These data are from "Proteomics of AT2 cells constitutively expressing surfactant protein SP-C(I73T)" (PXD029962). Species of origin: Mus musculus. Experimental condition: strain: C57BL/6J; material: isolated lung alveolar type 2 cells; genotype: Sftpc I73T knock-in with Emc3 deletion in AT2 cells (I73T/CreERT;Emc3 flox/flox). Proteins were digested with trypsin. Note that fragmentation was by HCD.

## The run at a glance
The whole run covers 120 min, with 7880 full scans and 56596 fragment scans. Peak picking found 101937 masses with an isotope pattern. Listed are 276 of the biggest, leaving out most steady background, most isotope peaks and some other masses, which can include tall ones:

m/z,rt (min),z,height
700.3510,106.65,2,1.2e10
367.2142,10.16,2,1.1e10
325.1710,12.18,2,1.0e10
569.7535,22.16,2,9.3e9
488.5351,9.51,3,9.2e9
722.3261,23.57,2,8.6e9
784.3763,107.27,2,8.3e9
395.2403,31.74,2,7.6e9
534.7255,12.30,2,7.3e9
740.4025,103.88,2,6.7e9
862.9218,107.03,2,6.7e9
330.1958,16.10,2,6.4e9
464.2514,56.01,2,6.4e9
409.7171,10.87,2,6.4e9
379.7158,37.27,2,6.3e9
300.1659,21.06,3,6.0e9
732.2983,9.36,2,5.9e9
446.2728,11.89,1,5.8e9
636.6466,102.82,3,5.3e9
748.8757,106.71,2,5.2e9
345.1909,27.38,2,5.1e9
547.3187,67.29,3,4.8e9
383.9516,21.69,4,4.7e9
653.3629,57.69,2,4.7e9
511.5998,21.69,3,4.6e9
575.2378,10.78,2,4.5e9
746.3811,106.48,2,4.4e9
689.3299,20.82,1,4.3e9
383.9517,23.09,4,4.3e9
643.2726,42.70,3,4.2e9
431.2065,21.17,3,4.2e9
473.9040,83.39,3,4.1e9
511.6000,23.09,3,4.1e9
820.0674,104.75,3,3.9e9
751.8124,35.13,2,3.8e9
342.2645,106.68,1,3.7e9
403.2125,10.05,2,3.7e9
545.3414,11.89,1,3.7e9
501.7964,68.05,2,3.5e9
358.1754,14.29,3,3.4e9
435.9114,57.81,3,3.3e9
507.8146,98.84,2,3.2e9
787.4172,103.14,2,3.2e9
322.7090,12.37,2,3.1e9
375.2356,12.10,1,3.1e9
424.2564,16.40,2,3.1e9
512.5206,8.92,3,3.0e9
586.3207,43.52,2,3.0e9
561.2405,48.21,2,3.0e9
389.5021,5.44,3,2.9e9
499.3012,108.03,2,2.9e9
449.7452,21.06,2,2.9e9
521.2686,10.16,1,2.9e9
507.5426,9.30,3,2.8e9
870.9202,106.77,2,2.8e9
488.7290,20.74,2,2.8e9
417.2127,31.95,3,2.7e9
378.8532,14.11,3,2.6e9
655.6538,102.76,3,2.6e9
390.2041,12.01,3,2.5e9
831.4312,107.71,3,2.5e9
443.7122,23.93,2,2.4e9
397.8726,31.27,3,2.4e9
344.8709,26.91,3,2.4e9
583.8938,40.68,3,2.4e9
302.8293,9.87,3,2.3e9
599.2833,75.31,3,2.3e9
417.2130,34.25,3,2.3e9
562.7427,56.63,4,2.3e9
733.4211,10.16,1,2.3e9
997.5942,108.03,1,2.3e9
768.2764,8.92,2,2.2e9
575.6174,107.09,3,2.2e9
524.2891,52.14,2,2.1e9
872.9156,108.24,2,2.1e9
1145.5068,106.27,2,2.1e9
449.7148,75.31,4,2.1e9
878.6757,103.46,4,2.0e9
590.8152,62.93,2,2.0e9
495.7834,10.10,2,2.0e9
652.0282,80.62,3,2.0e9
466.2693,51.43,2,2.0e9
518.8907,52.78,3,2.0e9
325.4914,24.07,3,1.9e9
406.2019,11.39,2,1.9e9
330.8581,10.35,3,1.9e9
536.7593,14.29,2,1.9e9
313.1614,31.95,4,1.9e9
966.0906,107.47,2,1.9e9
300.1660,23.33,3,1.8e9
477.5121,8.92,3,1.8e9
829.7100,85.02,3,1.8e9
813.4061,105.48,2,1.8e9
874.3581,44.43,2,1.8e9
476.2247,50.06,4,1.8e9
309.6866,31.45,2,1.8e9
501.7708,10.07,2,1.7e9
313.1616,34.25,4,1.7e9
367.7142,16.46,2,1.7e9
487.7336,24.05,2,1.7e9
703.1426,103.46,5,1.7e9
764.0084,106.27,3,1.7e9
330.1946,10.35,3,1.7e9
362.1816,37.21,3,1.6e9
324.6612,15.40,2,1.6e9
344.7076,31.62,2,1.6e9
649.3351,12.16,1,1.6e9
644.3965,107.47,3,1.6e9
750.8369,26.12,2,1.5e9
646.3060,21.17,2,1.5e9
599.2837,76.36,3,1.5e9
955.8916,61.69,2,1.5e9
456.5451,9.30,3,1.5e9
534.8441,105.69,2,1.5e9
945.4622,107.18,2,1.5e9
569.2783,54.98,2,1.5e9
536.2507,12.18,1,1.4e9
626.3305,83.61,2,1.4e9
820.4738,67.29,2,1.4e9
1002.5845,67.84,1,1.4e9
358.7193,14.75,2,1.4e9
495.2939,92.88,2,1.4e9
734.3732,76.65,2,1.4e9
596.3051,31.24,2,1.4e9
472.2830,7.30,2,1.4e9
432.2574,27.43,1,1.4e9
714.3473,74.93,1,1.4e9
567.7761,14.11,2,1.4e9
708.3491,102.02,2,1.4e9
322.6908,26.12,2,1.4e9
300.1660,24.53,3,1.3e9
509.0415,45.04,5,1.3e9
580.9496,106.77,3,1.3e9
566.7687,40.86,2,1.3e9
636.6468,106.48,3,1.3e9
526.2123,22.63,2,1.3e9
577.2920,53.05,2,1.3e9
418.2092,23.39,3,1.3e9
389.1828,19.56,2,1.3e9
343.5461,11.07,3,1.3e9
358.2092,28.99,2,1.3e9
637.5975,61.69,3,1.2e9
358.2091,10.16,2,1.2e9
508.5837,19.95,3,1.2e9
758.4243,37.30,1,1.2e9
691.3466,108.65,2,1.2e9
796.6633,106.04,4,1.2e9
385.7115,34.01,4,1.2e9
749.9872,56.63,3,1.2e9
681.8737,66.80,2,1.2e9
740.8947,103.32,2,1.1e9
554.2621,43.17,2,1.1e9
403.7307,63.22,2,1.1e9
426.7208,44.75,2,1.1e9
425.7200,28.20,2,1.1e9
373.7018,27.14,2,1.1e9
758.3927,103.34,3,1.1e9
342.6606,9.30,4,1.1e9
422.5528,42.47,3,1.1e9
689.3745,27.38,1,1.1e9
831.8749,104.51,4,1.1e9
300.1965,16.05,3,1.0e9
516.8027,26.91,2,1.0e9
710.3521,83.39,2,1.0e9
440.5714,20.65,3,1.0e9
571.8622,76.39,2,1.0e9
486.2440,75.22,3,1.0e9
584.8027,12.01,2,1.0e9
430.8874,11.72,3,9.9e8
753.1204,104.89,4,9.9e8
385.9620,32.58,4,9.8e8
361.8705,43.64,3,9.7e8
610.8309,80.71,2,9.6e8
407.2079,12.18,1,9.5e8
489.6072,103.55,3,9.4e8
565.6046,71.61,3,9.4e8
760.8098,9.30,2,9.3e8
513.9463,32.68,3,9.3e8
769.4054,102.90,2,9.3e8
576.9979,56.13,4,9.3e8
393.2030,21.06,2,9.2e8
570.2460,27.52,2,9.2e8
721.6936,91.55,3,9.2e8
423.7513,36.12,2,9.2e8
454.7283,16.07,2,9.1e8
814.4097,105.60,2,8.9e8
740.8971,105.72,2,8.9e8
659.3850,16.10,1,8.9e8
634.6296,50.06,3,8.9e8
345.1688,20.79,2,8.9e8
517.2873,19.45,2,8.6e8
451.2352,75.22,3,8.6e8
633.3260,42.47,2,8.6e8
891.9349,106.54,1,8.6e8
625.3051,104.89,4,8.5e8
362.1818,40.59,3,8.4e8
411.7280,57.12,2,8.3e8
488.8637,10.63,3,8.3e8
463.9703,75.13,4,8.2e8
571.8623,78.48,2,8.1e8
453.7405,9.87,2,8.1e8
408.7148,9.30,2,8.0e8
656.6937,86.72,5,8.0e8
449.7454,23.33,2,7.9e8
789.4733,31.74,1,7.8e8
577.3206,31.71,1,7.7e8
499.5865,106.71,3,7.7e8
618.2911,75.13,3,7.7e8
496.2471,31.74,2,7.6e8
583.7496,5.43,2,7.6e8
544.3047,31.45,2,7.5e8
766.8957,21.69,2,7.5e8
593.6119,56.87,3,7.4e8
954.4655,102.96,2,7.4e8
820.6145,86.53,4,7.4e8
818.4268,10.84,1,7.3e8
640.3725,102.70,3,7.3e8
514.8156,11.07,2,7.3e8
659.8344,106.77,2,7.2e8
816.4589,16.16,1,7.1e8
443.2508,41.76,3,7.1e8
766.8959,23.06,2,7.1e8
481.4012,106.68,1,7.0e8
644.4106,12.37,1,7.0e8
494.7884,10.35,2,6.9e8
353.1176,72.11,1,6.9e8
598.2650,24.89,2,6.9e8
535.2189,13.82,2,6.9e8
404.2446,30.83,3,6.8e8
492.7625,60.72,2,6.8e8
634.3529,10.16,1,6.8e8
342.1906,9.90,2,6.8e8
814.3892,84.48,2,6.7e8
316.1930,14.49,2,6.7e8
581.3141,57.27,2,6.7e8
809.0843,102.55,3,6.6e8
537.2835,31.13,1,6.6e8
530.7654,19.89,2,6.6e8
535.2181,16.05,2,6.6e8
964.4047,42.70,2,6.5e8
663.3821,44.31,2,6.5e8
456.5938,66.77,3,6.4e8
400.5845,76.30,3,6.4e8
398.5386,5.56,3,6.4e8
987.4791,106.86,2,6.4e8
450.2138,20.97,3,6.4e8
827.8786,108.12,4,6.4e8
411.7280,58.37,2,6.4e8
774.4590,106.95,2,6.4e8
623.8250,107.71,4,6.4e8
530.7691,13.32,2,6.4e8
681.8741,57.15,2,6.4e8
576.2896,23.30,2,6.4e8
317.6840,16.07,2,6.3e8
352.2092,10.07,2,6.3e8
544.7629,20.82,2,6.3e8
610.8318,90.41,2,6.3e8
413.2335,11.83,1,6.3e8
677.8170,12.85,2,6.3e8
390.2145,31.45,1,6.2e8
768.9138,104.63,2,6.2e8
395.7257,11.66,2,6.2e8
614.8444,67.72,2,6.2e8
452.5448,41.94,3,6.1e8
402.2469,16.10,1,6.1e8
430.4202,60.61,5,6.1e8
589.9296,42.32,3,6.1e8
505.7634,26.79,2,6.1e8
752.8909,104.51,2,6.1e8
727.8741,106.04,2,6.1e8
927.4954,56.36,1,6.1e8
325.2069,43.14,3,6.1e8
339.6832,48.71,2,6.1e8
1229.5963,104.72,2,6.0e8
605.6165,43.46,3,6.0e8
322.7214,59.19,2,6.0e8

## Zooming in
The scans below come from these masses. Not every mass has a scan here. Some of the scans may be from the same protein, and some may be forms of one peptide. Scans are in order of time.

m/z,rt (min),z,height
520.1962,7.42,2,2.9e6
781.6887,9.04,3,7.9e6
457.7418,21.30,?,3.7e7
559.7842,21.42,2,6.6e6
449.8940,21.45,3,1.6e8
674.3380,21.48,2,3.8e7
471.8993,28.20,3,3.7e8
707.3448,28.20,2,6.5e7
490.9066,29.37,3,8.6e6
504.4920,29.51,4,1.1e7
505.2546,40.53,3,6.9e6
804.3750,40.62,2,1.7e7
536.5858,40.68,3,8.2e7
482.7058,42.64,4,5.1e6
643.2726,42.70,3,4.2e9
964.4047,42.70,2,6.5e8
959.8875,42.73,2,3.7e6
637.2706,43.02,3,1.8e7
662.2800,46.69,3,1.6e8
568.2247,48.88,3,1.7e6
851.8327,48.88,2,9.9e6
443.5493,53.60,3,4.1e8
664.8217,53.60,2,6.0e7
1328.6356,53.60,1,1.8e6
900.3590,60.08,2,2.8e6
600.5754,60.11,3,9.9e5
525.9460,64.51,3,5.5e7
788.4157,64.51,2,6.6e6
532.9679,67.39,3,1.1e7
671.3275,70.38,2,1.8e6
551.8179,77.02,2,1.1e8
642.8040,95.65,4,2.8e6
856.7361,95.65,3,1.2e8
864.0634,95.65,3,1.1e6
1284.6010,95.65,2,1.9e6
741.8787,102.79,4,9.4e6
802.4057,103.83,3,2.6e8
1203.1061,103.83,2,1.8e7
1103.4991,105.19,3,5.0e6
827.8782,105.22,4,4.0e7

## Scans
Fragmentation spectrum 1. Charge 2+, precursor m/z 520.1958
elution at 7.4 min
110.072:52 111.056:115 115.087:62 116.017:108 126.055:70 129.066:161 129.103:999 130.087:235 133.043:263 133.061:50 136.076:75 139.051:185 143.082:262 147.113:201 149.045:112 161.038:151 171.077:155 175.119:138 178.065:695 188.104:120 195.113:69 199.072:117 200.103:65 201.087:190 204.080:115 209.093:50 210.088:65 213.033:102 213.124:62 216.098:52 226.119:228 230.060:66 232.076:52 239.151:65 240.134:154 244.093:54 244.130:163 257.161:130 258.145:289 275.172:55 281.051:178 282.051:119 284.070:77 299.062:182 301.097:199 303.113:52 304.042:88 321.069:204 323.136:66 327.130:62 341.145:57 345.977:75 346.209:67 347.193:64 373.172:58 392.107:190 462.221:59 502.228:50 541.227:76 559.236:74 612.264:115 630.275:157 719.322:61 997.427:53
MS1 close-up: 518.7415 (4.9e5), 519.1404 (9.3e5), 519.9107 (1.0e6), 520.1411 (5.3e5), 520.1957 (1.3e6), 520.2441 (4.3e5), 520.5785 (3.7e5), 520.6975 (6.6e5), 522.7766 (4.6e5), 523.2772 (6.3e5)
Fragment ions:
y3 +KEA 347.19
y4 +D 462.22
y7 +AAD 719.32
b2 +C(cam)C(cam) 321.07
b3 +A 392.11
y2-H2O 201.09
y5-H2O 559.24
y6-H2O 630.28
a1 133.04
Proposed sequence: C(cam)C(cam)AADDKEA, 75%
Protein: Albumin (ALB, P02769, Bos taurus), a common contaminant, if the peptide is right

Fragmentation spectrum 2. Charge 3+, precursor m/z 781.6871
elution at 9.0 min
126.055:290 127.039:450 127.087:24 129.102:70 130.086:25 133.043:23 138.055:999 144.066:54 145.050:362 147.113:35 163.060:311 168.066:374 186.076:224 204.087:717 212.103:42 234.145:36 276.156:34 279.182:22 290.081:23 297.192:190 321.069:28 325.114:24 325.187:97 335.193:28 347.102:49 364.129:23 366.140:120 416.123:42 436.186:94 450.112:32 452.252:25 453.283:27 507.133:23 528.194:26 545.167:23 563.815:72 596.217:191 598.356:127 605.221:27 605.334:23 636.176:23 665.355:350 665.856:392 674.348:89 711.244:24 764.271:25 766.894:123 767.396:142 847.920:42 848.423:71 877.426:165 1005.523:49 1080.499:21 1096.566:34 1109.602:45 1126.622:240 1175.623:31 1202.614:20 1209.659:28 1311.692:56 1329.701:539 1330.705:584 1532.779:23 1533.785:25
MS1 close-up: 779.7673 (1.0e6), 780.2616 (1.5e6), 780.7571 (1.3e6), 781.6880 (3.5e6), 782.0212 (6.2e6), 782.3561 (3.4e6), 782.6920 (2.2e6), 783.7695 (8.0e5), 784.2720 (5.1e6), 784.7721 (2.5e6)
Fragment ions:
y1 +K 147.11
y2 +S 234.15
y3 +T 335.19
y6 +PNQ 674.35
b3 +GPG 212.10
b4 +I 325.19
b5 +K 453.28
y1-H2O 129.10
y1-NH3 130.09
a2 127.09
a4 297.19
oxonium HexNAc fragment 138.06
oxonium HexNAc fragment 144.07
oxonium HexNAc-2H2O 168.07
oxonium HexNAc-H2O 186.08
oxonium HexNAc 204.09
oxonium HexHexNAc 366.14
oxonium Hex2HexNAc 528.19
Y0^2 563.82
Y1^2 665.36
Y2^2 766.89
Y3^2 847.92
Y0 1126.62
Y1 1329.70
Y2 1532.78
Y1^2 13C 665.86
Y2^2 13C 767.40
Y3^2 13C 848.42
Y1 13C 1330.71
Y2 13C 1533.79
Proposed sequence: GPGIKPN(HexNAc2Hex5)QTSK, 90%
Protein: N-acetylglucosamine-6-sulfatase (Gns, Q8BFR4)

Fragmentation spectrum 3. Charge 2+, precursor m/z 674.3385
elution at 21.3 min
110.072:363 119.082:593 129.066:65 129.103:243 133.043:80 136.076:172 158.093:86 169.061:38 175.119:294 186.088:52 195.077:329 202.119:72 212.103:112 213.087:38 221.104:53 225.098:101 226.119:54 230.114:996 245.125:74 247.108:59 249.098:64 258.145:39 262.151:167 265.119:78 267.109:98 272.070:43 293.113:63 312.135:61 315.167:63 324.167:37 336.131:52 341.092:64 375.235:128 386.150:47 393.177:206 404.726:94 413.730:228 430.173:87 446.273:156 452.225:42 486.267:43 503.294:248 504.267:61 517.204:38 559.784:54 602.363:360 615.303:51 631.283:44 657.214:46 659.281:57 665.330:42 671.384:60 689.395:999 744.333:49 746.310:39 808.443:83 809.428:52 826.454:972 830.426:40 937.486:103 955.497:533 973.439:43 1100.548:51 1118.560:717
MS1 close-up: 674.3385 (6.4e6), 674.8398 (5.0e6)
Fragment ions:
y1 +R 175.12
y2 +S 262.15
y3 +I 375.24
y4 +Q 503.29
y5 +V 602.36
y6 +S 689.40
y7 +H 826.45
y7^2 413.73
y8 +E 955.50
y9 +Y 1118.56
y9^2 559.78
b2 +TQ 230.11
b3 +Y 393.18
b5 +EH 659.28
b6 +S 746.31
b8 +VQ 973.44
y1-NH3 158.09
y2-NH3 245.13
y4-NH3 486.27
y6-H2O 671.38
y7-H2O 808.44
y7-NH3 809.43
y7-H2O^2 404.73
y8-H2O 937.49
y9-H2O 1100.55
y10-NH3^2 615.30
b2-H2O 212.10
b2-NH3 213.09
a2 202.12
a5 631.28
prec-H2O^2 665.33
int HS 225.10
int EH-H2O 249.10
int YE-CO 265.12
int EH 267.11
int YE 293.11
int SVQ 315.17
int HSV 324.17
int YEH 430.17
int HSVQ 452.23
int YEHS 517.20
imm H 110.07
imm Y 136.08
Proposed sequence: TQYEHSVQISR, 99%
Protein: SEC14-like 3 (S. cerevisiae) (Sec14l3, Q5SQ27)

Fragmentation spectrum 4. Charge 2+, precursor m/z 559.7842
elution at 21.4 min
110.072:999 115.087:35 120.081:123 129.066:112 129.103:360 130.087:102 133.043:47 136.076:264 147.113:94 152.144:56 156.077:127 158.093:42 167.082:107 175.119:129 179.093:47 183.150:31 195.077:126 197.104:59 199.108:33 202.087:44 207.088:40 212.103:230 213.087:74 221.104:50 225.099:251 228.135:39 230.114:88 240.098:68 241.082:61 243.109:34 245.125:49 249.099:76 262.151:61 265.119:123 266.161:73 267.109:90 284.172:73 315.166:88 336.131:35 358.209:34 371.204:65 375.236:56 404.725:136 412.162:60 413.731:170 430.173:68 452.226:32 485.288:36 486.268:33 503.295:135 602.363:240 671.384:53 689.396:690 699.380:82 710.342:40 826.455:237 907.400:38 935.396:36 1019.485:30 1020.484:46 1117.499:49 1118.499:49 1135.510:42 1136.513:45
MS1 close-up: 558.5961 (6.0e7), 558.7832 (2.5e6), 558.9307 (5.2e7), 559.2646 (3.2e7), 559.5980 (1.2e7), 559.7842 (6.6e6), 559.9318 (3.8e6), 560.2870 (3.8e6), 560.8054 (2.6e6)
Relative to scan 3, this peptide measures about 229.11 Da lighter. Recurring here: that scan's y1, y2, y3, y4, y5, y6, y7 and y7^2. Shifted by that mass: scan 3's b5 to 430.17 (b3 here).
Fragment ions:
y1 +R 175.12
y2 +S 262.15
y3 +I 375.24
y4 +Q 503.30
y5 +V 602.36
y6 +S 689.40
y7 +H 826.46
y7^2 413.73
b3 +YEH 430.17
y1-NH3 158.09
y2-NH3 245.13
y3-NH3 358.21
y4-H2O 485.29
y4-NH3 486.27
y6-H2O 671.38
y7-H2O^2 404.73
b3-H2O 412.16
a2 265.12
int HS-CO 197.10
int HS-H2O 207.09
int HS 225.10
int VQ 228.14
int EH-H2O 249.10
int EH 267.11
int SVQ 315.17
int HSVQ 452.23
imm H 110.07
imm Y 136.08
Proposed sequence: YEHSVQISR, 99%
Protein: SEC14-like 3 (S. cerevisiae) (Sec14l3, Q5SQ27)

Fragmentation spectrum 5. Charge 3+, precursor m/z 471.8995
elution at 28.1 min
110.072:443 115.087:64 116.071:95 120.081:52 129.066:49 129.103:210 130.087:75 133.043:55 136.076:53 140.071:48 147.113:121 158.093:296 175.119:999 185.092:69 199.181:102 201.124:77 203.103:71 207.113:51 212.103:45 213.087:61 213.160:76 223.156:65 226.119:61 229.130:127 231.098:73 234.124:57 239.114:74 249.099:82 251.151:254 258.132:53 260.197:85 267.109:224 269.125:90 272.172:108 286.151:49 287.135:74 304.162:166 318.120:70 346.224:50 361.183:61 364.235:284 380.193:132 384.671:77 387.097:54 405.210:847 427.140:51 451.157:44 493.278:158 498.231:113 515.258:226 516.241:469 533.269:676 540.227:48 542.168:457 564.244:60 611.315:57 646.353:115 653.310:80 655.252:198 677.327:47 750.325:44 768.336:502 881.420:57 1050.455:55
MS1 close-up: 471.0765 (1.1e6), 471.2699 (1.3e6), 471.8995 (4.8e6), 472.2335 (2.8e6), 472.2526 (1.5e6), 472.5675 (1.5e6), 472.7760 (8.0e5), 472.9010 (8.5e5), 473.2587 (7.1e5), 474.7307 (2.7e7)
Fragment ions:
y1 +R 175.12
y2 +E 304.16
y3 +T 405.21
y4 +Q 533.27
y5 +L 646.35
y8 +EC(cam)D 1050.46
b3 +ILH 364.24
b4 +E 493.28
b5 +C(cam) 653.31
b6 +D 768.34
b6^2 384.67
b7 +L 881.42
y1-NH3 158.09
y2-H2O 286.15
y2-NH3 287.14
y4-H2O 515.26
y4-NH3 516.24
y4-H2O^2 258.13
b3-H2O 346.22
b6-H2O 750.33
a2 199.18
int TE-CO 203.10
int TE-H2O 213.09
int LH-CO 223.16
int TE 231.10
int HE-CO 239.11
int HE-H2O 249.10
int LH 251.15
int HE 267.11
int LHE 380.19
int HEC(cam) 427.14
int LHEC(cam) 540.23
int HEC(cam)D 542.17
imm H 110.07
imm C(cam) 133.04
Proposed sequence: ILHEC(cam)DLQTER, 95%
Protein: SEC14-like 3 (S. cerevisiae) (Sec14l3, Q5SQ27)

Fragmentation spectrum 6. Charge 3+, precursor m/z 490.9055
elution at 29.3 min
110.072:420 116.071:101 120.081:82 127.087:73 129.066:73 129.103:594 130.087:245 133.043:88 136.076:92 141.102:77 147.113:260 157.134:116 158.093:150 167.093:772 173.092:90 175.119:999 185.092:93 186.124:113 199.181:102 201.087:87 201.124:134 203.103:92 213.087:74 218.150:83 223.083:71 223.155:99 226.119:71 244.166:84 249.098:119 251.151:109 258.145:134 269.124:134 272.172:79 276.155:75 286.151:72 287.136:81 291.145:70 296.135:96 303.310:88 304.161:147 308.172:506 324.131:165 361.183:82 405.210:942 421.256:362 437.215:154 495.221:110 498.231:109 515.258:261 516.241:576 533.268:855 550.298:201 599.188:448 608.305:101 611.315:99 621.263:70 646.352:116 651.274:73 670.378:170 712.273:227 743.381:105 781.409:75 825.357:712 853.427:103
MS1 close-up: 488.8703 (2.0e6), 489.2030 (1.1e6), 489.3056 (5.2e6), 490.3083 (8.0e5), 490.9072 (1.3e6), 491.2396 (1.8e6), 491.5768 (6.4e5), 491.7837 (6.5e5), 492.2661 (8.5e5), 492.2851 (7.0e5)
Compared with scan 5, the neutral mass is about 57.02 Da heavier. The peaks in common include scan 5's y1, y2, y3, y4 and y5. Moved by the same mass: scan 5's b3 to 421.26, b4 to 550.30, b6 to 825.36.
Fragment ions:
y1 +R 175.12
y2 +E 304.16
y3 +T 405.21
y4 +Q 533.27
y5 +L 646.35
b3 +(cam)-ILH 421.26
b4 +E 550.30
b6 +C(cam)D 825.36
y1-NH3 158.09
y2-H2O 286.15
y2-NH3 287.14
y4-H2O 515.26
y4-NH3 516.24
int LH-CO 223.16
int LH 251.15
imm H 110.07
imm C(cam) 133.04
Proposed sequence: (cam)-ILHEC(cam)DLQTER, 50%; or ILH(cam)EC(cam)DLQTER, 20%
The peaks do not settle the modification site.
Protein: SEC14-like 3 (S. cerevisiae) (Sec14l3, Q5SQ27), if the peptide is right

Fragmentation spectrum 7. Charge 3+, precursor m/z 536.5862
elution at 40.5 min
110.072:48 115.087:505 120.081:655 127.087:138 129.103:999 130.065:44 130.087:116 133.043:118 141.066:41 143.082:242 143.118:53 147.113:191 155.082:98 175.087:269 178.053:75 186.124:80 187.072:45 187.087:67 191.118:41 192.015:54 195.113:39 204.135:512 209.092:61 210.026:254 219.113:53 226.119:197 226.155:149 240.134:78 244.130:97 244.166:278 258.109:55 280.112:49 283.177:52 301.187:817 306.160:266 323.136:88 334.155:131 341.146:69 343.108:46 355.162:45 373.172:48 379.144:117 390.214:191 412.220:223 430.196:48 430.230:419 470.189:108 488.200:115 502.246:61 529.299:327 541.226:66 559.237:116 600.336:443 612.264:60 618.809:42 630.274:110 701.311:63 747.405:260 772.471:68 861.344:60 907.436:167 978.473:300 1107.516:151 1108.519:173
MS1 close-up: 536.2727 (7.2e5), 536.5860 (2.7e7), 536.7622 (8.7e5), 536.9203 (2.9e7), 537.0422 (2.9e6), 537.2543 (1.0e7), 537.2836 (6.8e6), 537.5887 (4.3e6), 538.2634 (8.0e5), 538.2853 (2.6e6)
Fragment ions:
y1 +K 147.11
y2 +P 244.17
y3 +G 301.19
y4 +E 430.23
y5 +V 529.30
y6 +A 600.34
y7 +F 747.41
y8 +C(cam) 907.44
y9 +A 978.47
y10 +E 1107.52
b2 +AA 143.08
b3 +D 258.11
b6 +DKE 630.27
b7 +A 701.31
b8 +C(cam) 861.34
y1-H2O 129.10
y1-NH3 130.09
y2-H2O 226.16
y3-H2O 283.18
y4-H2O 412.22
b6-H2O 612.26
a2 115.09
int GP-CO 127.09
int GP 155.08
int AD 187.07
int FA-CO 191.12
int FA 219.11
int DK 244.13
int DKE-H2O 355.16
int DKE 373.17
int AC(cam)F 379.14
int ADDK 430.20
int DDKE 488.20
imm F 120.08
imm C(cam) 133.04
y10 13C 1108.52
Proposed sequence: AADDKEAC(cam)FAVEGPK, 99%
Protein: Albumin (ALB, P02769, Bos taurus), a common contaminant

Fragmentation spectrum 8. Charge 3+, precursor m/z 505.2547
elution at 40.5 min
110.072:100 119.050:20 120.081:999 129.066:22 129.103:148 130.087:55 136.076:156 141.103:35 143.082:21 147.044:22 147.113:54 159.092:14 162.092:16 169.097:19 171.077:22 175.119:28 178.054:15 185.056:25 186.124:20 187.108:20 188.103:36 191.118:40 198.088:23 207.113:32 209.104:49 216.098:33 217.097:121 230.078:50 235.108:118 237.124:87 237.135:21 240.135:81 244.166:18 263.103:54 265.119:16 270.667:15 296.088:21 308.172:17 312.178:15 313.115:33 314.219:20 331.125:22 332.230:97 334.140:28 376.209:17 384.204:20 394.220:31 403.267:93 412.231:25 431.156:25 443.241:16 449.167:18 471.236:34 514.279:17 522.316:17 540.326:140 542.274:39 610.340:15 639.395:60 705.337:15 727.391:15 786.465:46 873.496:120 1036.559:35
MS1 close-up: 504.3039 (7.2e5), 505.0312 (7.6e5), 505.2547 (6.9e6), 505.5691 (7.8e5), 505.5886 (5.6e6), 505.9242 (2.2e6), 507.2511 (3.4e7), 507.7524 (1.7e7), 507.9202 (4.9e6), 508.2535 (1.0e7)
Fragment ions:
y1 +K 147.11
y2 +K(cam) 332.23
y3 +A 403.27
y4 +H 540.33
y4^2 270.67
y5 +V 639.40
y6 +F 786.47
y7 +S 873.50
y8 +Y 1036.56
b2 +FD 263.10
y1-H2O 129.10
y1-NH3 130.09
y2-H2O 314.22
y4-H2O 522.32
a2 235.11
int NT-CO 188.10
int NT-H2O 198.09
int HA 209.10
int NT 216.10
int DN 230.08
int TY-CO 237.12
int VH 237.14
int TY 265.12
int VHA 308.17
int DNT-H2O 313.12
int DNT 331.13
int FVH 384.20
int HAK(cam) 394.22
int SFVH 471.24
imm H 110.07
imm F 120.08
imm Y 136.08
Proposed sequence: FDNTYSFVHAK(cam)K, 90%
Protein: SEC14-like 3 (S. cerevisiae) (Sec14l3, Q5SQ27)

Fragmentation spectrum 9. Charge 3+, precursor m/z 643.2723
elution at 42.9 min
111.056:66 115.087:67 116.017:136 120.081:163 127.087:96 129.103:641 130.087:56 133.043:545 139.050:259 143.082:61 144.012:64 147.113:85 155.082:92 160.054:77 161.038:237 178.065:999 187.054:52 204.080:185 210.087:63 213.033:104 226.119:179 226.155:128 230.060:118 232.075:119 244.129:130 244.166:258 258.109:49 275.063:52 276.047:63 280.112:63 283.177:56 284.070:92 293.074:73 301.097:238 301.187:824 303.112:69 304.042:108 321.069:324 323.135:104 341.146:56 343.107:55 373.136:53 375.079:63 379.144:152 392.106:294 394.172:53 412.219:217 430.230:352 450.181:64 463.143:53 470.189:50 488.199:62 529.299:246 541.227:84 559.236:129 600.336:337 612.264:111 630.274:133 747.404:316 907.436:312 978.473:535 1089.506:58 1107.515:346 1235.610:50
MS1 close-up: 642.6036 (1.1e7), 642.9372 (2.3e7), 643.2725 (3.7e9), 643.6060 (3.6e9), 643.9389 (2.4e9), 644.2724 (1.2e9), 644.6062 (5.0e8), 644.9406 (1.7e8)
Relative to scan 7, the neutral mass is about 320.06 Da heavier. The peaks in common include scan 7's y3, y4, y5, y6, y7, y8, y9 and y10. Shifted by that mass: scan 7's b2 to 463.14 (b4 here).
Fragment ions:
y1 +K 147.11
y2 +P 244.17
y3 +G 301.19
y4 +E 430.23
y5 +V 529.30
y6 +A 600.34
y7 +F 747.40
y8 +C(cam) 907.44
y9 +A 978.47
y10 +E 1107.52
y11 +K 1235.61
b2 +C(cam)C(cam) 321.07
b3 +A 392.11
b4 +A 463.14
y1-H2O 129.10
y1-NH3 130.09
y2-H2O 226.16
y3-H2O 283.18
y4-H2O 412.22
y10-H2O 1089.51
a1 133.04
a2 293.07
int AA-CO 115.09
int GP-CO 127.09
int AA 143.08
int GP 155.08
int C(cam)A-CO 204.08
int C(cam)A 232.08
int DK 244.13
int AAD 258.11
int C(cam)AA 303.11
int AADD 373.14
int AC(cam)F 379.14
int AC(cam)FA 450.18
int DDKE 488.20
imm F 120.08
Proposed sequence: C(cam)C(cam)AADDKEAC(cam)FAVEGPK, 99%
Protein: Albumin (ALB, P02769, Bos taurus), a common contaminant

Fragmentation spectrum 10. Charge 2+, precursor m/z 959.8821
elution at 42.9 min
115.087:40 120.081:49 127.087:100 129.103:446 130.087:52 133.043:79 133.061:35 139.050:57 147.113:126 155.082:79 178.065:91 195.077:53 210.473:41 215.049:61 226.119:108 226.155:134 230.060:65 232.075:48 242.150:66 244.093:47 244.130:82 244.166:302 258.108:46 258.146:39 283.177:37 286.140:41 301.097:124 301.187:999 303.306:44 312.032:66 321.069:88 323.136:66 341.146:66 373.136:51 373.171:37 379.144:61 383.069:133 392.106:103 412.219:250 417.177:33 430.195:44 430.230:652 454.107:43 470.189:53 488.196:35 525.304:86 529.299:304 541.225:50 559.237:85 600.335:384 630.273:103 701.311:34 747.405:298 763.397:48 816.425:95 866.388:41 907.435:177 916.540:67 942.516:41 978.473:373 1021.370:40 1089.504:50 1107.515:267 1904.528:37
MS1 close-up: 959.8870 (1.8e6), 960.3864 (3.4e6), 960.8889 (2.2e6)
Compared with scan 9, this peptide measures about 9.05 Da lighter. Shared peaks include scan 9's y3, y4, y5, y6, y7, y8, y9 and y10. Moved by the same mass: scan 9's b2 to 312.03, b3 to 383.07, b4 to 454.11.
Fragment ions:
y1 +K 147.11
y2 +P 244.17
y3 +G 301.19
y4 +E 430.23
y5 +V 529.30
y6 +A 600.34
y7 +F 747.41
y8 +C(cam) 907.44
y9 +A 978.47
y10 +E 1107.52
b2 +C(cam)C(triox) 312.03
b3 +A 383.07
b4 +A 454.11
y1-H2O 129.10
y1-NH3 130.09
y2-H2O 226.16
y3-H2O 283.18
y4-H2O 412.22
y10-H2O 1089.50
a1 133.04
int GP-CO 127.09
int GP 155.08
int AC(cam) 232.08
int DK 244.13
int AAD 258.11
int KE 258.15
int VEG 286.14
int AADD 373.14
int DKE 373.17
int AC(cam)F 379.14
int ADDK 430.20
int DDKE 488.20
imm F 120.08
Proposed sequence: C(cam)C(triox)AADDKEAC(cam)FAVEGPK, 90%
Protein: Albumin (ALB, P02769, Bos taurus), a common contaminant

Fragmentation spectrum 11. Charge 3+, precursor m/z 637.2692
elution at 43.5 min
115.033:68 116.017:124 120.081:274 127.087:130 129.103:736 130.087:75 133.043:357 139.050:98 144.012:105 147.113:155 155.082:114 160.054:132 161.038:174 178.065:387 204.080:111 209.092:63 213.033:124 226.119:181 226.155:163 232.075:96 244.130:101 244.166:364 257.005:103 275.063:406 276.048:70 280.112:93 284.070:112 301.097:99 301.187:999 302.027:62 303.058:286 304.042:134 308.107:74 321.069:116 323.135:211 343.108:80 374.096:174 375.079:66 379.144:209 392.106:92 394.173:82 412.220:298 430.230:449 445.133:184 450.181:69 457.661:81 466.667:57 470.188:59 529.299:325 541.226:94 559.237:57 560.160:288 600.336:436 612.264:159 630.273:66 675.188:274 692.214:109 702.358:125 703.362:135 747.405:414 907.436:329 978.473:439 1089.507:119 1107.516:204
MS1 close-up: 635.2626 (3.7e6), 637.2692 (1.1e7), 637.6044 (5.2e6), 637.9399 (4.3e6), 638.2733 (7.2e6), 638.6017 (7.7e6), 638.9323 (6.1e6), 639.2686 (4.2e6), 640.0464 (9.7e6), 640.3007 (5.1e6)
Relative to scan 9, this peptide measures about 18.01 Da lighter. Shared peaks include scan 9's y3, y4, y5, y6, y7, y8, y9 and y10.
Fragment ions:
y1 +K 147.11
y2 +P 244.17
y3 +G 301.19
y4 +E 430.23
y5 +V 529.30
y6 +A 600.34
y7 +F 747.41
y8 +C(cam) 907.44
y9 +A 978.47
y10 +E 1107.52
b2 +C(cam)C(cam) 321.07
b3 +A 392.11
b5 +AD(-h2o) 560.16
b6 +D 675.19
b8^2 +KE 466.67
y1-H2O 129.10
y1-NH3 130.09
y2-H2O 226.16
y4-H2O 412.22
y10-H2O 1089.51
b2-H2O 303.06
b3-H2O 374.10
b4-H2O 445.13
b8-H2O^2 457.66
a1 133.04
int GP-CO 127.09
int GP 155.08
int C(cam)A-CO 204.08
int C(cam)A 232.08
int DK 244.13
int C(cam)F-CO 280.11
int C(cam)F 308.11
int AC(cam)F 379.14
int AC(cam)FA 450.18
int D(-h2o)DKE 470.19
imm F 120.08
Proposed sequence: C(cam)C(cam)AAD(-h2o)DKEAC(cam)FAVEGPK, 65%; or C(cam)C(cam)AADD(-h2o)KEAC(cam)FAVEGPK, 15%
The peaks do not settle the modification site.
Protein: Albumin (ALB, P02769, Bos taurus), a common contaminant, if the peptide is right

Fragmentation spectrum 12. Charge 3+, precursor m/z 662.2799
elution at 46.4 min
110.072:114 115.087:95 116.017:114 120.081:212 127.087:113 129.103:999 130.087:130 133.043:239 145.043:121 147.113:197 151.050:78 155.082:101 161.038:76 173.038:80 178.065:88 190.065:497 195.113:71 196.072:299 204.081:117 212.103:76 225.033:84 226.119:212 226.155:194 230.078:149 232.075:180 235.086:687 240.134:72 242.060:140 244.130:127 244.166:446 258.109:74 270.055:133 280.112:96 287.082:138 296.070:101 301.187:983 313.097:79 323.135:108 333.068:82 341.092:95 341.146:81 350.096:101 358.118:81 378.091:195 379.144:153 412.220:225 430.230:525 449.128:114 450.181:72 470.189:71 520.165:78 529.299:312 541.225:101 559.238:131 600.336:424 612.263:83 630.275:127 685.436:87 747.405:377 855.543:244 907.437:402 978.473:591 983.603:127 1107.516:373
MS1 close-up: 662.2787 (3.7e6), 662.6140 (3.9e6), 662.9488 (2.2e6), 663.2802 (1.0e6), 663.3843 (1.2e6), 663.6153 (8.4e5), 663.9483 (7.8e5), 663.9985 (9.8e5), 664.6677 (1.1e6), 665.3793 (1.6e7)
Compared with scan 9, the neutral mass is about 57.02 Da heavier. The peaks in common include that scan's y3, y4, y5, y6, y7, y8, y9 and y10. Shifted by that mass: scan 9's b2 to 378.09, b3 to 449.13, b4 to 520.17.
Fragment ions:
y1 +K 147.11
y2 +P 244.17
y3 +G 301.19
y4 +E 430.23
y5 +V 529.30
y6 +A 600.34
y7 +F 747.41
y8 +C(cam) 907.44
y9 +A 978.47
y10 +E 1107.52
b2 +(cam)-C(cam)C(cam) 378.09
b3 +A 449.13
b4 +A 520.17
y1-H2O 129.10
y1-NH3 130.09
y2-H2O 226.16
y4-H2O 412.22
a1 190.07
a2 350.10
int GP-CO 127.09
int GP 155.08
int C(cam)A-CO 204.08
int C(cam)A 232.08
int DK 244.13
int AAD 258.11
int AC(cam)F 379.14
int AC(cam)FA 450.18
imm F 120.08
imm C(cam) 133.04
Proposed sequence: (cam)-C(cam)C(cam)AADDKEAC(cam)FAVEGPK, 75%
Protein: Albumin (ALB, P02769, Bos taurus), a common contaminant, if the peptide is right

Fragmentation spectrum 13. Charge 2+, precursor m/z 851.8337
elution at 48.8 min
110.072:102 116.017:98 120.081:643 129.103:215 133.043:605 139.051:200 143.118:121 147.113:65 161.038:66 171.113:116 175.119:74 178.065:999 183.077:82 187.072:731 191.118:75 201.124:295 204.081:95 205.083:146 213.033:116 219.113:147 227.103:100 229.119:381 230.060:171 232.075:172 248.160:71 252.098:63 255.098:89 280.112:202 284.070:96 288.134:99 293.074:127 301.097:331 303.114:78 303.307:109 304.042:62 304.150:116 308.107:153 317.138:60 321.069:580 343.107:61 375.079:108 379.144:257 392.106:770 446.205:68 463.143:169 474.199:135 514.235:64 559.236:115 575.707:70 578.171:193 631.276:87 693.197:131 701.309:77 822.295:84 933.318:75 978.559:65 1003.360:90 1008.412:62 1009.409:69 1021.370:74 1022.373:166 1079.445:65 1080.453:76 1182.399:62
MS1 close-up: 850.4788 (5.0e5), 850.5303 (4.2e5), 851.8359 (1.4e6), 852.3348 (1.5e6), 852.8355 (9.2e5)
Compared with scan 9, the neutral mass is about 225.14 Da lighter. Shared peaks include that scan's b2, b3 and b4. Shifted by that mass: scan 9's y4 to 205.08 (y2 here), y5 to 304.15 (y3 here).
Fragment ions:
y2 +EG 205.08
y3 +V 304.15
b2 +C(cam)C(cam) 321.07
b3 +A 392.11
b4 +A 463.14
b5 +D 578.17
b6 +D 693.20
b9 +KEA 1021.37
y2-H2O 187.07
b9-H2O 1003.36
a1 133.04
a2 293.07
int C(cam)AA 303.11
int AC(cam)F 379.14
imm F 120.08
Proposed sequence: C(cam)C(cam)AADDKEAC(cam)FAVEG, 99%
Protein: Albumin (ALB, P02769, Bos taurus), a common contaminant

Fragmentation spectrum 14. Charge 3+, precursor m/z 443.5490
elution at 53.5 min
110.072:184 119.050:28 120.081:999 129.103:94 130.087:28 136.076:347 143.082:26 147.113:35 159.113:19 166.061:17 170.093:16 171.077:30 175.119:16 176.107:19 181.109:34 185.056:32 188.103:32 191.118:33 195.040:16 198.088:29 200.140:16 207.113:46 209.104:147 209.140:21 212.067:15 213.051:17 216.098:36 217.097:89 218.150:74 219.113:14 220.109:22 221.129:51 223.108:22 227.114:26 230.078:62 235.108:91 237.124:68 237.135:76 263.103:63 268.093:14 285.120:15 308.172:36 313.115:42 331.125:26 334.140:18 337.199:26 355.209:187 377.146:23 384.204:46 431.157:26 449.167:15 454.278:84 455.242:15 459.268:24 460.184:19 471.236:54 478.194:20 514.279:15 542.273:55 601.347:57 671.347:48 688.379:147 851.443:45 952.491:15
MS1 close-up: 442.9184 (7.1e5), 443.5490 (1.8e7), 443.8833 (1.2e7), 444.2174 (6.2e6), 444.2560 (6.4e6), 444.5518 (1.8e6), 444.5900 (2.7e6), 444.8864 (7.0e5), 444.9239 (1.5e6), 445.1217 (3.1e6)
Compared with scan 8, the neutral mass is about 185.12 Da lighter. Shared peaks include scan 8's b2 and y1. Moved by the same mass: that scan's y3 to 218.15 (y2 here), y4 to 355.21 (y3 here), y5 to 454.28 (y4 here), y6 to 601.35 (y5 here), y7 to 688.38 (y6 here).
Fragment ions:
y1 +K 147.11
y2 +A 218.15
y3 +H 355.21
y4 +V 454.28
y5 +F 601.35
y6 +S 688.38
y7 +Y 851.44
y8 +T 952.49
b2 +FD 263.10
b3 +N 377.15
b4 +T 478.19
y1-H2O 129.10
y1-NH3 130.09
y2-H2O 200.14
y3-H2O 337.20
y6-NH3 671.35
b4-H2O 460.18
a2 235.11
int HA-CO 181.11
int NT-CO 188.10
int NT-H2O 198.09
int HA 209.10
int VH-CO 209.14
int NT 216.10
int DN 230.08
int VH 237.14
int VHA 308.17
int DNT-H2O 313.12
int DNT 331.13
int FVH 384.20
int FVHA 455.24
int SFVH 471.24
imm H 110.07
imm F 120.08
imm Y 136.08
Proposed sequence: FDNTYSFVHAK, 99%
Protein: SEC14-like 3 (S. cerevisiae) (Sec14l3, Q5SQ27)

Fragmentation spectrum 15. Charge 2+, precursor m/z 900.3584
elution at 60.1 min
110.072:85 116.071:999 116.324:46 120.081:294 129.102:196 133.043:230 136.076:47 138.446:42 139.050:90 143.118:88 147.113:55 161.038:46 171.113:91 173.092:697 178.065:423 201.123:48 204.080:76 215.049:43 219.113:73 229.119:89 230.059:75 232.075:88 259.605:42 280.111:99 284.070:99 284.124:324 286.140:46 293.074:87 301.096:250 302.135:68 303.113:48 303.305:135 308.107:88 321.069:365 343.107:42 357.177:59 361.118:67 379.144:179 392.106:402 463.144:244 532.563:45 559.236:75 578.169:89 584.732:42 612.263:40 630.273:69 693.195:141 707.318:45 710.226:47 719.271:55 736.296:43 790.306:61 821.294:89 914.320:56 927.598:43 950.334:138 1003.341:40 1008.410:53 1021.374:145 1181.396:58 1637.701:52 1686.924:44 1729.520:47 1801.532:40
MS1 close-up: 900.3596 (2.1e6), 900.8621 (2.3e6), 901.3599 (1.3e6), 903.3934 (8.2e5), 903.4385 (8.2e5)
Compared with scan 13, this peptide measures about 97.05 Da heavier. The peaks in common include that scan's b2, b3, b4, b5, b6 and b9. Moved by the same mass: scan 13's y2 to 302.14 (y3 here).
Fragment ions:
y1 +P 116.07
y2 +G 173.09
y3 +E 302.14
b2 +C(cam)C(cam) 321.07
b3 +A 392.11
b4 +A 463.14
b5 +D 578.17
b6 +D 693.20
b7 +K 821.29
b8 +E 950.33
b9 +A 1021.37
b10 +C(cam) 1181.40
y3-H2O 284.12
a1 133.04
a2 293.07
int AV-CO 143.12
int AV 171.11
int VE-CO 201.12
int C(cam)A-CO 204.08
int FA 219.11
int VE 229.12
int C(cam)A 232.08
int C(cam)F-CO 280.11
int VEG 286.14
int C(cam)AA 303.11
int C(cam)F 308.11
int EAC(cam)-H2O 343.11
int AVEG 357.18
int EAC(cam) 361.12
int AC(cam)F 379.14
imm F 120.08
Proposed sequence: C(cam)C(cam)AADDKEAC(cam)FAVEGP, 99%
Protein: Albumin (ALB, P02769, Bos taurus), a common contaminant

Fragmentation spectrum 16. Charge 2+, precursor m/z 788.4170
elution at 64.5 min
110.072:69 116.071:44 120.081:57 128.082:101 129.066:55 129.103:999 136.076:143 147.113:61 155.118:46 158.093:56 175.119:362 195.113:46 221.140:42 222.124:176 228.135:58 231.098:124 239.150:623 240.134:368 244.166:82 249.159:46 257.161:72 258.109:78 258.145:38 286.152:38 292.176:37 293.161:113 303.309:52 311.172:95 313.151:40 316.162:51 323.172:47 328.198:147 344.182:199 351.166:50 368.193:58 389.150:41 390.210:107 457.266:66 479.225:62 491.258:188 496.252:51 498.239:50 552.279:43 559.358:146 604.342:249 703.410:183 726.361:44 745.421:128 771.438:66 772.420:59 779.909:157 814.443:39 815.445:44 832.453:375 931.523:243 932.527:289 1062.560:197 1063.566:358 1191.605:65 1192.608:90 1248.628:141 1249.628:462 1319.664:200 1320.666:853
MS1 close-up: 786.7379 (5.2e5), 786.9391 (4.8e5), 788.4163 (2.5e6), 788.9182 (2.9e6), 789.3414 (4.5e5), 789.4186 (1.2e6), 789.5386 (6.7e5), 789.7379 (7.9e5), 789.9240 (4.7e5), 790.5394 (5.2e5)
Fragment ions:
y1 +R 175.12
y3 +SQ 390.21
y4 +T 491.26
y5 +L 604.34
y6 +V 703.41
y7 +E 832.45
y8 +V 931.52
y9 +M 1062.56
y10 +E 1191.61
y11 +G 1248.63
y12 +A 1319.66
b2 +QK 257.16
b3 +A 328.20
y1-NH3 158.09
y2-NH3 286.15
y7-H2O 814.44
b2-H2O 239.15
b2-NH3 240.13
b3-NH3 311.17
b4-NH3 368.19
b5-H2O 496.25
b7-H2O 726.36
int AG 129.07
int AGE 258.11
int AGEM 389.15
y10 13C 1192.61
Proposed sequence: QKAGEMVEVLTSQR, 99%
Protein: SEC14-like 3 (S. cerevisiae) (Sec14l3, Q5SQ27)

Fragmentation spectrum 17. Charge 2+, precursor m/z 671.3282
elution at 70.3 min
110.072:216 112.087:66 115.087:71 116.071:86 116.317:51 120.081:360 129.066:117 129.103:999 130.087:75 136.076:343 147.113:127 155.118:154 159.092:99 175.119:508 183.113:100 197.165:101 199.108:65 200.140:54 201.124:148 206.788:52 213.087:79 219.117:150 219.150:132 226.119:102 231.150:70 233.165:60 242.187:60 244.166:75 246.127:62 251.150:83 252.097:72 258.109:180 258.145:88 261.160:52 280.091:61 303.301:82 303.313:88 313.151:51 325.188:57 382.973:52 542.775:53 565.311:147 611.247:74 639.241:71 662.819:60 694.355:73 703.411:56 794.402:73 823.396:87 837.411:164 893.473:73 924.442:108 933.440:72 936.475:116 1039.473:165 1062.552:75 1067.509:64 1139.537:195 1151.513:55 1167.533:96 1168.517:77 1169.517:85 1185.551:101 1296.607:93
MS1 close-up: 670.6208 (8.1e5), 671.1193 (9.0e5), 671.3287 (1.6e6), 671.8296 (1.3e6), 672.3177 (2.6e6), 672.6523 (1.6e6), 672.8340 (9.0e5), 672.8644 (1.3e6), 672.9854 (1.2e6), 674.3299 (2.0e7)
Fragment ions: no assignments
Proposed sequence: none found

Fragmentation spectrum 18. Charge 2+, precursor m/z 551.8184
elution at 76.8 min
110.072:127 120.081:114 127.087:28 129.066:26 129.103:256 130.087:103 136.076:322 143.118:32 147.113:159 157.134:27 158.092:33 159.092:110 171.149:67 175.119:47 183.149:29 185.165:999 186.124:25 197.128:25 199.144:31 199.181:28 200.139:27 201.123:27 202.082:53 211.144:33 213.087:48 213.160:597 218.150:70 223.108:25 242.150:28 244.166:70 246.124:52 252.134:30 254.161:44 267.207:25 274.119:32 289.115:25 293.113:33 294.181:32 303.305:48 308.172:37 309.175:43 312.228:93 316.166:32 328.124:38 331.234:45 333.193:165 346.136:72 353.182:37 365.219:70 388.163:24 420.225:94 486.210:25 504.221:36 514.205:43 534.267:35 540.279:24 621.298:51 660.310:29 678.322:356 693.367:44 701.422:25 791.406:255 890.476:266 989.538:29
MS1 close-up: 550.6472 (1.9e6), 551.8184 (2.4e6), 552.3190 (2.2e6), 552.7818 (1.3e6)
Fragment ions:
y1 +K 147.11
y2 +W 333.19
y3 +S 420.23
y4 +N 534.27
y5 +S 621.30
y6 +G 678.32
y7 +L 791.41
y8 +V 890.48
y9 +V 989.54
b2 +IV 213.16
b3 +V 312.23
y1-H2O 129.10
y1-NH3 130.09
y2-NH3 316.17
y6-H2O 660.31
a2 185.17
int VV-CO 171.15
int VV 199.14
int SN 202.08
int SW-CO 246.12
int SW 274.12
int SNS 289.12
int GSNS 346.14
int NSW 388.16
imm W 159.09
Proposed sequence: IVVLGSNSWK, 99%
Protein: SEC14-like 3 (S. cerevisiae) (Sec14l3, Q5SQ27)

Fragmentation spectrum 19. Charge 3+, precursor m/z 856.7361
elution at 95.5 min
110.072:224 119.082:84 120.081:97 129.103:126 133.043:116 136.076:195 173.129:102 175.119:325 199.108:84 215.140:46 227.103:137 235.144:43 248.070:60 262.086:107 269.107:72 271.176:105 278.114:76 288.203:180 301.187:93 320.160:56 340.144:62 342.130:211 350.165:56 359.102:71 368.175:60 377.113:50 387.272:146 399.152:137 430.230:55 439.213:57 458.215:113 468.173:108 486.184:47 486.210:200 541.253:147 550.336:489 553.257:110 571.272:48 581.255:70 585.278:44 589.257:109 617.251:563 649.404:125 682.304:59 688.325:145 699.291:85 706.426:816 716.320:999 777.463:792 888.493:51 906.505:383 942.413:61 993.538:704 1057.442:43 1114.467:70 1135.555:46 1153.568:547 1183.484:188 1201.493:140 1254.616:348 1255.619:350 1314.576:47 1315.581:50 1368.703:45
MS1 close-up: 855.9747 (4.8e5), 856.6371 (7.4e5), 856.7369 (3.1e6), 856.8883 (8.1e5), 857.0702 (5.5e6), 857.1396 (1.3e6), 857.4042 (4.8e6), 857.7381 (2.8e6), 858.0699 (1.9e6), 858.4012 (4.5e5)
Fragment ions:
y1 +R 175.12
y2 +L 288.20
y3 +V 387.27
y4 +Y 550.34
y5 +V 649.40
y6 +G 706.43
y7 +A 777.46
y8 +E 906.51
y9 +S 993.54
y10 +C(cam) 1153.57
y11 +T 1254.62
b2 +YN 278.11
b4 +AH 486.21
b5 +M 617.25
b6 +V 716.32
b8 +PE 942.41
b9 +D 1057.44
b10 +G 1114.47
b11 +S 1201.49
b12 +L 1314.58
y2-NH3 271.18
y8-H2O 888.49
y10-H2O 1135.56
b6-NH3 699.29
b11-H2O 1183.48
a4 458.22
a5 589.26
a6 688.33
int PE-CO 199.11
int LT 215.14
int PE 227.10
int C(cam)S 248.07
int TC(cam) 262.09
int HM 269.11
int GVY 320.16
int AHM 340.14
int PED 342.13
int C(cam)SE-H2O 359.10
int HMV 368.18
int C(cam)SE 377.11
int PEDG 399.15
int AHMV 439.21
int PEDGS 486.18
imm H 110.07
imm C(cam) 133.04
imm Y 136.08
y11 13C 1255.62
b12 13C 1315.58
Proposed sequence: YNAHMVPEDGSLTC(cam)SEAGVYVLR, 99%
Protein: SEC14-like 3 (S. cerevisiae) (Sec14l3, Q5SQ27)

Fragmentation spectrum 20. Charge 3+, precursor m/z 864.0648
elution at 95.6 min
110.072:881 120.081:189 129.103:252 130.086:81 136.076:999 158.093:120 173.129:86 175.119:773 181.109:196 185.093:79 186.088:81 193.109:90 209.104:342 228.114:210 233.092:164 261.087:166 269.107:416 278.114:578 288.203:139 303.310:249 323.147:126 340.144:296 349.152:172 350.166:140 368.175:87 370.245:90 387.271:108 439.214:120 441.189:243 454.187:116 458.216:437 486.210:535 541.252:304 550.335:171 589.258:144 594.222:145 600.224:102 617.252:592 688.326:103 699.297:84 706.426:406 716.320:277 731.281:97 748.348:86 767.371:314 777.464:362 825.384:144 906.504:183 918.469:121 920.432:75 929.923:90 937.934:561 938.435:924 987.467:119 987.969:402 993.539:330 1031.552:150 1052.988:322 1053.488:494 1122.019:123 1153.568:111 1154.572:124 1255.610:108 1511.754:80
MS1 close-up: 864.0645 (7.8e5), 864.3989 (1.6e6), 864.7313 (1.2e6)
Relative to scan 19, this peptide measures about 21.99 Da heavier. Recurring here: scan 19's y2, y3, y4, y6, y7, y8, y9 and y10.
Fragment ions:
y1 +R 175.12
y2 +L 288.20
y3 +V 387.27
y4 +Y 550.34
y6 +GV 706.43
y7 +A 777.46
y8 +E 906.50
y9 +S 993.54
y10 +C(cam) 1153.57
y14 1511.75
y17^2 +PE(na)D 937.93
y18^2 +V 987.47
y19^2 +M 1052.99
b2 +YN 278.11
b3 +A 349.15
b4 +H 486.21
b5 +M 617.25
b6 +V 716.32
y1-NH3 158.09
y3-NH3 370.25
b2-NH3 261.09
b5-NH3 600.22
b6-NH3 699.30
a4 458.22
a5 589.26
a6 688.33
int AH-CO 181.11
int NA 186.09
int AH 209.10
int HM 269.11
int NAH 323.15
int AHM 340.14
int HMV 368.18
int AHMV 439.21
int NAHM 454.19
imm H 110.07
imm Y 136.08
y17^2 13C 938.44
y19^2 13C 1053.49
y10 13C 1154.57
Proposed sequence: YNAHMVPEDGSLTC(cam)SEAGVYVLR with a sodium ion in place of a proton (+21.982 Da) (unlocalised), 90%
Protein: SEC14-like 3 (S. cerevisiae) (Sec14l3, Q5SQ27)

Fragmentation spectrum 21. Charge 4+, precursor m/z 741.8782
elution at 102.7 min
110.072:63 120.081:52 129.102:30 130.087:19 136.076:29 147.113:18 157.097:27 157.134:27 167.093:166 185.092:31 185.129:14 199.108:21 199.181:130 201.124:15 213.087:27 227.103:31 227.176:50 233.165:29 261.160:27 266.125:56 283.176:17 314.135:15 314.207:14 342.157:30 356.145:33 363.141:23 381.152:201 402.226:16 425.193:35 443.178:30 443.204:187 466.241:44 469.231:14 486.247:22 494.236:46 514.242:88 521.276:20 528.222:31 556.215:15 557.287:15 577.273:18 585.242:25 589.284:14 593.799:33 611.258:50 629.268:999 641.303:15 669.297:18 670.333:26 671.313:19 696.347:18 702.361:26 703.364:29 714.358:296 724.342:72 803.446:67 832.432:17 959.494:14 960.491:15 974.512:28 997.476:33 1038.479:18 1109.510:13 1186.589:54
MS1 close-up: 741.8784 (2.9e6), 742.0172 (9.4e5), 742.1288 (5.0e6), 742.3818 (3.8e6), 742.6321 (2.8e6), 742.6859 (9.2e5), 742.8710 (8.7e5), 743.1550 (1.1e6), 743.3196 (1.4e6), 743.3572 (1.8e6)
Fragment ions:
y1 +K 147.11
y4 +C(cam)LT 521.28
y6 +PK(cam) 803.45
y6^2 402.23
y8 +GN 974.51
y10 +PD 1186.59
y10^2 593.80
b2 +LI 227.18
b3 +S 314.21
b16^2 832.43
y1-H2O 129.10
y1-NH3 130.09
a2 199.18
imm H 110.07
imm F 120.08
Proposed sequence: LISPEELPAHFGGTLTDPDGNPK(cam)C(cam)LTK, 40%
Protein: SEC14-like 3 (S. cerevisiae) (Sec14l3, Q5SQ27), if the peptide is right

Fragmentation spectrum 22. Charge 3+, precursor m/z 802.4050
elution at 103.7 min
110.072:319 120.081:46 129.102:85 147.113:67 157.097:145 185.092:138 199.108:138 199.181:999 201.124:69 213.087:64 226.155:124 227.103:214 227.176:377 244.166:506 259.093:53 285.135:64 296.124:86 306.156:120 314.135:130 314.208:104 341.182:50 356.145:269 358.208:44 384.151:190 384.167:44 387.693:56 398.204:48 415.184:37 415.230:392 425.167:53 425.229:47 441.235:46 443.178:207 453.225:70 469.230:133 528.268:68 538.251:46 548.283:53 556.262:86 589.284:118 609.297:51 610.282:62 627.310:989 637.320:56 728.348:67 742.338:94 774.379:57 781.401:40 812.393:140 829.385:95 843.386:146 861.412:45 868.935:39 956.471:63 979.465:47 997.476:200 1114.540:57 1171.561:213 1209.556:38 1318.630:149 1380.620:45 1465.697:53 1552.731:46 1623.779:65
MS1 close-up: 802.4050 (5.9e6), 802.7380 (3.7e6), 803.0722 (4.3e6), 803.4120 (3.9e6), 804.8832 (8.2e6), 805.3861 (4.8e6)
Fragment ions:
y1 +K 147.11
y2 +P 244.17
y3 +N 358.21
y4 +G 415.23
y6 +PD 627.31
y7 +D 742.34
y8 +T 843.39
y9 +L 956.47
y11 +GT 1114.54
y12 +G 1171.56
y13 +F 1318.63
y14^2 +H 728.35
y16 +PA 1623.78
y16^2 812.39
y17^2 +L 868.94
b2 +LI 227.18
b3 +S 314.21
y1-H2O 129.10
y2-H2O 226.16
y3-NH3 341.18
y4-NH3 398.20
y6-H2O 609.30
y6-NH3 610.28
a2 199.18
int SP-CO 157.10
int SP 185.09
int PE-CO 199.11
int IS 201.12
int DP 213.09
int PE 227.10
int EE 259.09
int HF 285.14
int SPE-H2O 296.12
int PAH 306.16
int SPE 314.14
int PEE 356.15
int PDGN 384.15
int SPEE 443.18
int PAHF 453.23
int PEEL 469.23
int PEELPA 637.32
imm H 110.07
imm F 120.08
Proposed sequence: LISPEELPAHFGGTLTDPDGNPK, 99%
Protein: SEC14-like 3 (S. cerevisiae) (Sec14l3, Q5SQ27)

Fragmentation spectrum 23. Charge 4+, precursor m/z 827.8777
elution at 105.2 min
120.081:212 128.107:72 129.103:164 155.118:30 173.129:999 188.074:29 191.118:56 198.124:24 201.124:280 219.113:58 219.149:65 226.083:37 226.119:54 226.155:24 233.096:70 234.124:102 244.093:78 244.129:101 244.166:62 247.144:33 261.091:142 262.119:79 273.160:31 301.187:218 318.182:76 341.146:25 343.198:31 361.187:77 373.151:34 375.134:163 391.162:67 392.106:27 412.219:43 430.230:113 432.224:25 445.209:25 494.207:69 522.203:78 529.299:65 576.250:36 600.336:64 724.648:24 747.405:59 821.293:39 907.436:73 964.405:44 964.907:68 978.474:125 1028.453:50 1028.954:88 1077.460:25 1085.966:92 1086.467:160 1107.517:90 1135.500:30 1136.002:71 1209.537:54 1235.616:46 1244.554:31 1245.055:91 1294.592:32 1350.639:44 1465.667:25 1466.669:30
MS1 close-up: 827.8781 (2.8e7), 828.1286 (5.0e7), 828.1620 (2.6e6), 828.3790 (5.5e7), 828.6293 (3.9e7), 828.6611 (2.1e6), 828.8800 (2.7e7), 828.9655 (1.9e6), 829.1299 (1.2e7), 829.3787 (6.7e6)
Against scan 9, this peptide measures about 1380.69 Da heavier. Recurring here: that scan's y4, y5, y6, y7, y8, y9, y10 and y11.
Fragment ions:
y2 +PK 244.17
y3 +G 301.19
y4 +E 430.23
y5 +V 529.30
y6 +A 600.34
y7 +F 747.41
y8 +C(cam) 907.44
y9 +A 978.47
y10 +E 1107.52
y11 +K 1235.62
y12 +D 1350.64
y13 +D 1465.67
y17^2 964.41
y18^2 +K 1028.45
y19^2 +D 1085.97
y20^2 +V 1135.50
y22^2 +AF 1244.55
b2 +TV 201.12
y1-H2O 129.10
y2-H2O 226.16
y4-H2O 412.22
y19-NH3^2 1077.46
a2 173.13
int AF-CO 191.12
int AF 219.11
int FV-CO 219.15
int EN-H2O 226.08
int ME-CO 233.10
int NF-CO 234.12
int EN 244.09
int DK 244.13
int FV 247.14
int ME 261.09
int NF 262.12
int FVA 318.18
int VDK 343.20
int NFV 361.19
int ENF-H2O 373.15
int MEN 375.13
int ENF 391.16
int C(cam)C(cam)A 392.11
int NFVA 432.22
int MENF 522.20
imm F 120.08
y17^2 13C 964.91
y18^2 13C 1028.95
y19^2 13C 1086.47
y20^2 13C 1136.00
y22^2 13C 1245.06
y13 13C 1466.67
Proposed sequence: TVMENFVAFVDKC(cam)C(cam)AADDKEAC(cam)FAVEGPK, 99%
Protein: Albumin (ALB, P02769, Bos taurus), a common contaminant

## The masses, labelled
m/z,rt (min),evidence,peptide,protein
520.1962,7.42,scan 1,C(cam)C(cam)AADDKEA (uncertain),"ALB of Bos taurus, a contaminant, if the peptide is right"
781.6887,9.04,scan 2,GPGIKPN(HexNAc2Hex5)QTSK,Gns
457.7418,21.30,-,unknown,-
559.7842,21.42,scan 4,YEHSVQISR,Sec14l3
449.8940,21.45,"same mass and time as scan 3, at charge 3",TQYEHSVQISR,Sec14l3
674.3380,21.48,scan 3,TQYEHSVQISR,Sec14l3
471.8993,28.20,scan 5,ILHEC(cam)DLQTER,Sec14l3
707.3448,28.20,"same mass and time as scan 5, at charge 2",ILHEC(cam)DLQTER,Sec14l3
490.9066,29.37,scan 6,(cam)-ILHEC(cam)DLQTER (uncertain),"Sec14l3, if the peptide is right"
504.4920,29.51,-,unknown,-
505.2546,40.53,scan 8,FDNTYSFVHAK(cam)K,Sec14l3
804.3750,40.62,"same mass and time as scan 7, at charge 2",AADDKEAC(cam)FAVEGPK,"ALB of Bos taurus, a contaminant"
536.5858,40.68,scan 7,AADDKEAC(cam)FAVEGPK,"ALB of Bos taurus, a contaminant"
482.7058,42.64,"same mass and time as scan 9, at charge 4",C(cam)C(cam)AADDKEAC(cam)FAVEGPK,"ALB of Bos taurus, a contaminant"
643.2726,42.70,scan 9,C(cam)C(cam)AADDKEAC(cam)FAVEGPK,"ALB of Bos taurus, a contaminant"
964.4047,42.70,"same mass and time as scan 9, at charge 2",C(cam)C(cam)AADDKEAC(cam)FAVEGPK,"ALB of Bos taurus, a contaminant"
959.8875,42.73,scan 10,C(cam)C(triox)AADDKEAC(cam)FAVEGPK,"ALB of Bos taurus, a contaminant"
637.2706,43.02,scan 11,C(cam)C(cam)AAD(-h2o)DKEAC(cam)FAVEGPK (uncertain),"ALB of Bos taurus, a contaminant, if the peptide is right"
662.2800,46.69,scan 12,(cam)-C(cam)C(cam)AADDKEAC(cam)FAVEGPK (uncertain),"ALB of Bos taurus, a contaminant, if the peptide is right"
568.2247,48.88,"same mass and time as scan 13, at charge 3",C(cam)C(cam)AADDKEAC(cam)FAVEG,"ALB of Bos taurus, a contaminant"
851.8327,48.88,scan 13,C(cam)C(cam)AADDKEAC(cam)FAVEG,"ALB of Bos taurus, a contaminant"
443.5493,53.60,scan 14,FDNTYSFVHAK,Sec14l3
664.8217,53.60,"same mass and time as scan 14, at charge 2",FDNTYSFVHAK,Sec14l3
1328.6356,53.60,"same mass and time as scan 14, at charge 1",FDNTYSFVHAK,Sec14l3
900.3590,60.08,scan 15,C(cam)C(cam)AADDKEAC(cam)FAVEGP,"ALB of Bos taurus, a contaminant"
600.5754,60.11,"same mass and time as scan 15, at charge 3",C(cam)C(cam)AADDKEAC(cam)FAVEGP,"ALB of Bos taurus, a contaminant"
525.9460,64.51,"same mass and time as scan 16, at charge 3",QKAGEMVEVLTSQR,Sec14l3
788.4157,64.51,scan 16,QKAGEMVEVLTSQR,Sec14l3
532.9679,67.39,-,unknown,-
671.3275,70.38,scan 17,unknown,-
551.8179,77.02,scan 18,IVVLGSNSWK,Sec14l3
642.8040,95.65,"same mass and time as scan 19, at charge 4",YNAHMVPEDGSLTC(cam)SEAGVYVLR,Sec14l3
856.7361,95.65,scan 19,YNAHMVPEDGSLTC(cam)SEAGVYVLR,Sec14l3
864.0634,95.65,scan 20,"YNAHMVPEDGSLTC(cam)SEAGVYVLR and a sodium ion in place of a proton (+21.982 Da), position not fixed by the fragments",Sec14l3
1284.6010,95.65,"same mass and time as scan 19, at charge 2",YNAHMVPEDGSLTC(cam)SEAGVYVLR,Sec14l3
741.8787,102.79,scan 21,LISPEELPAHFGGTLTDPDGNPK(cam)C(cam)LTK (only a guess),"Sec14l3, if the peptide is right"
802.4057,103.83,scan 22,LISPEELPAHFGGTLTDPDGNPK,Sec14l3
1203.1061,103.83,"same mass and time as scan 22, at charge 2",LISPEELPAHFGGTLTDPDGNPK,Sec14l3
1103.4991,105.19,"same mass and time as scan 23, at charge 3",TVMENFVAFVDKC(cam)C(cam)AADDKEAC(cam)FAVEGPK,"ALB of Bos taurus, a contaminant"
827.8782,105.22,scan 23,TVMENFVAFVDKC(cam)C(cam)AADDKEAC(cam)FAVEGPK,"ALB of Bos taurus, a contaminant"

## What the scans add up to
- Scans 3, 4, 5, 8, 14, 16, 18, 19, 20 and 22: 9 peptides of SEC14-like 3 (S. cerevisiae) (Sec14l3, Q5SQ27). These scans cover residues 131-141, 217-226, 232-254, 277-287 and 329-377 of its 401 residues. Scans 6 and 21 may belong here too.
- Scans 7, 9, 10, 13, 15 and 23: 5 peptides of Albumin (ALB, P02769, Bos taurus), a common contaminant. These scans cover residues 569-597 of its 607 residues. Scans 1, 11 and 12 may belong here too.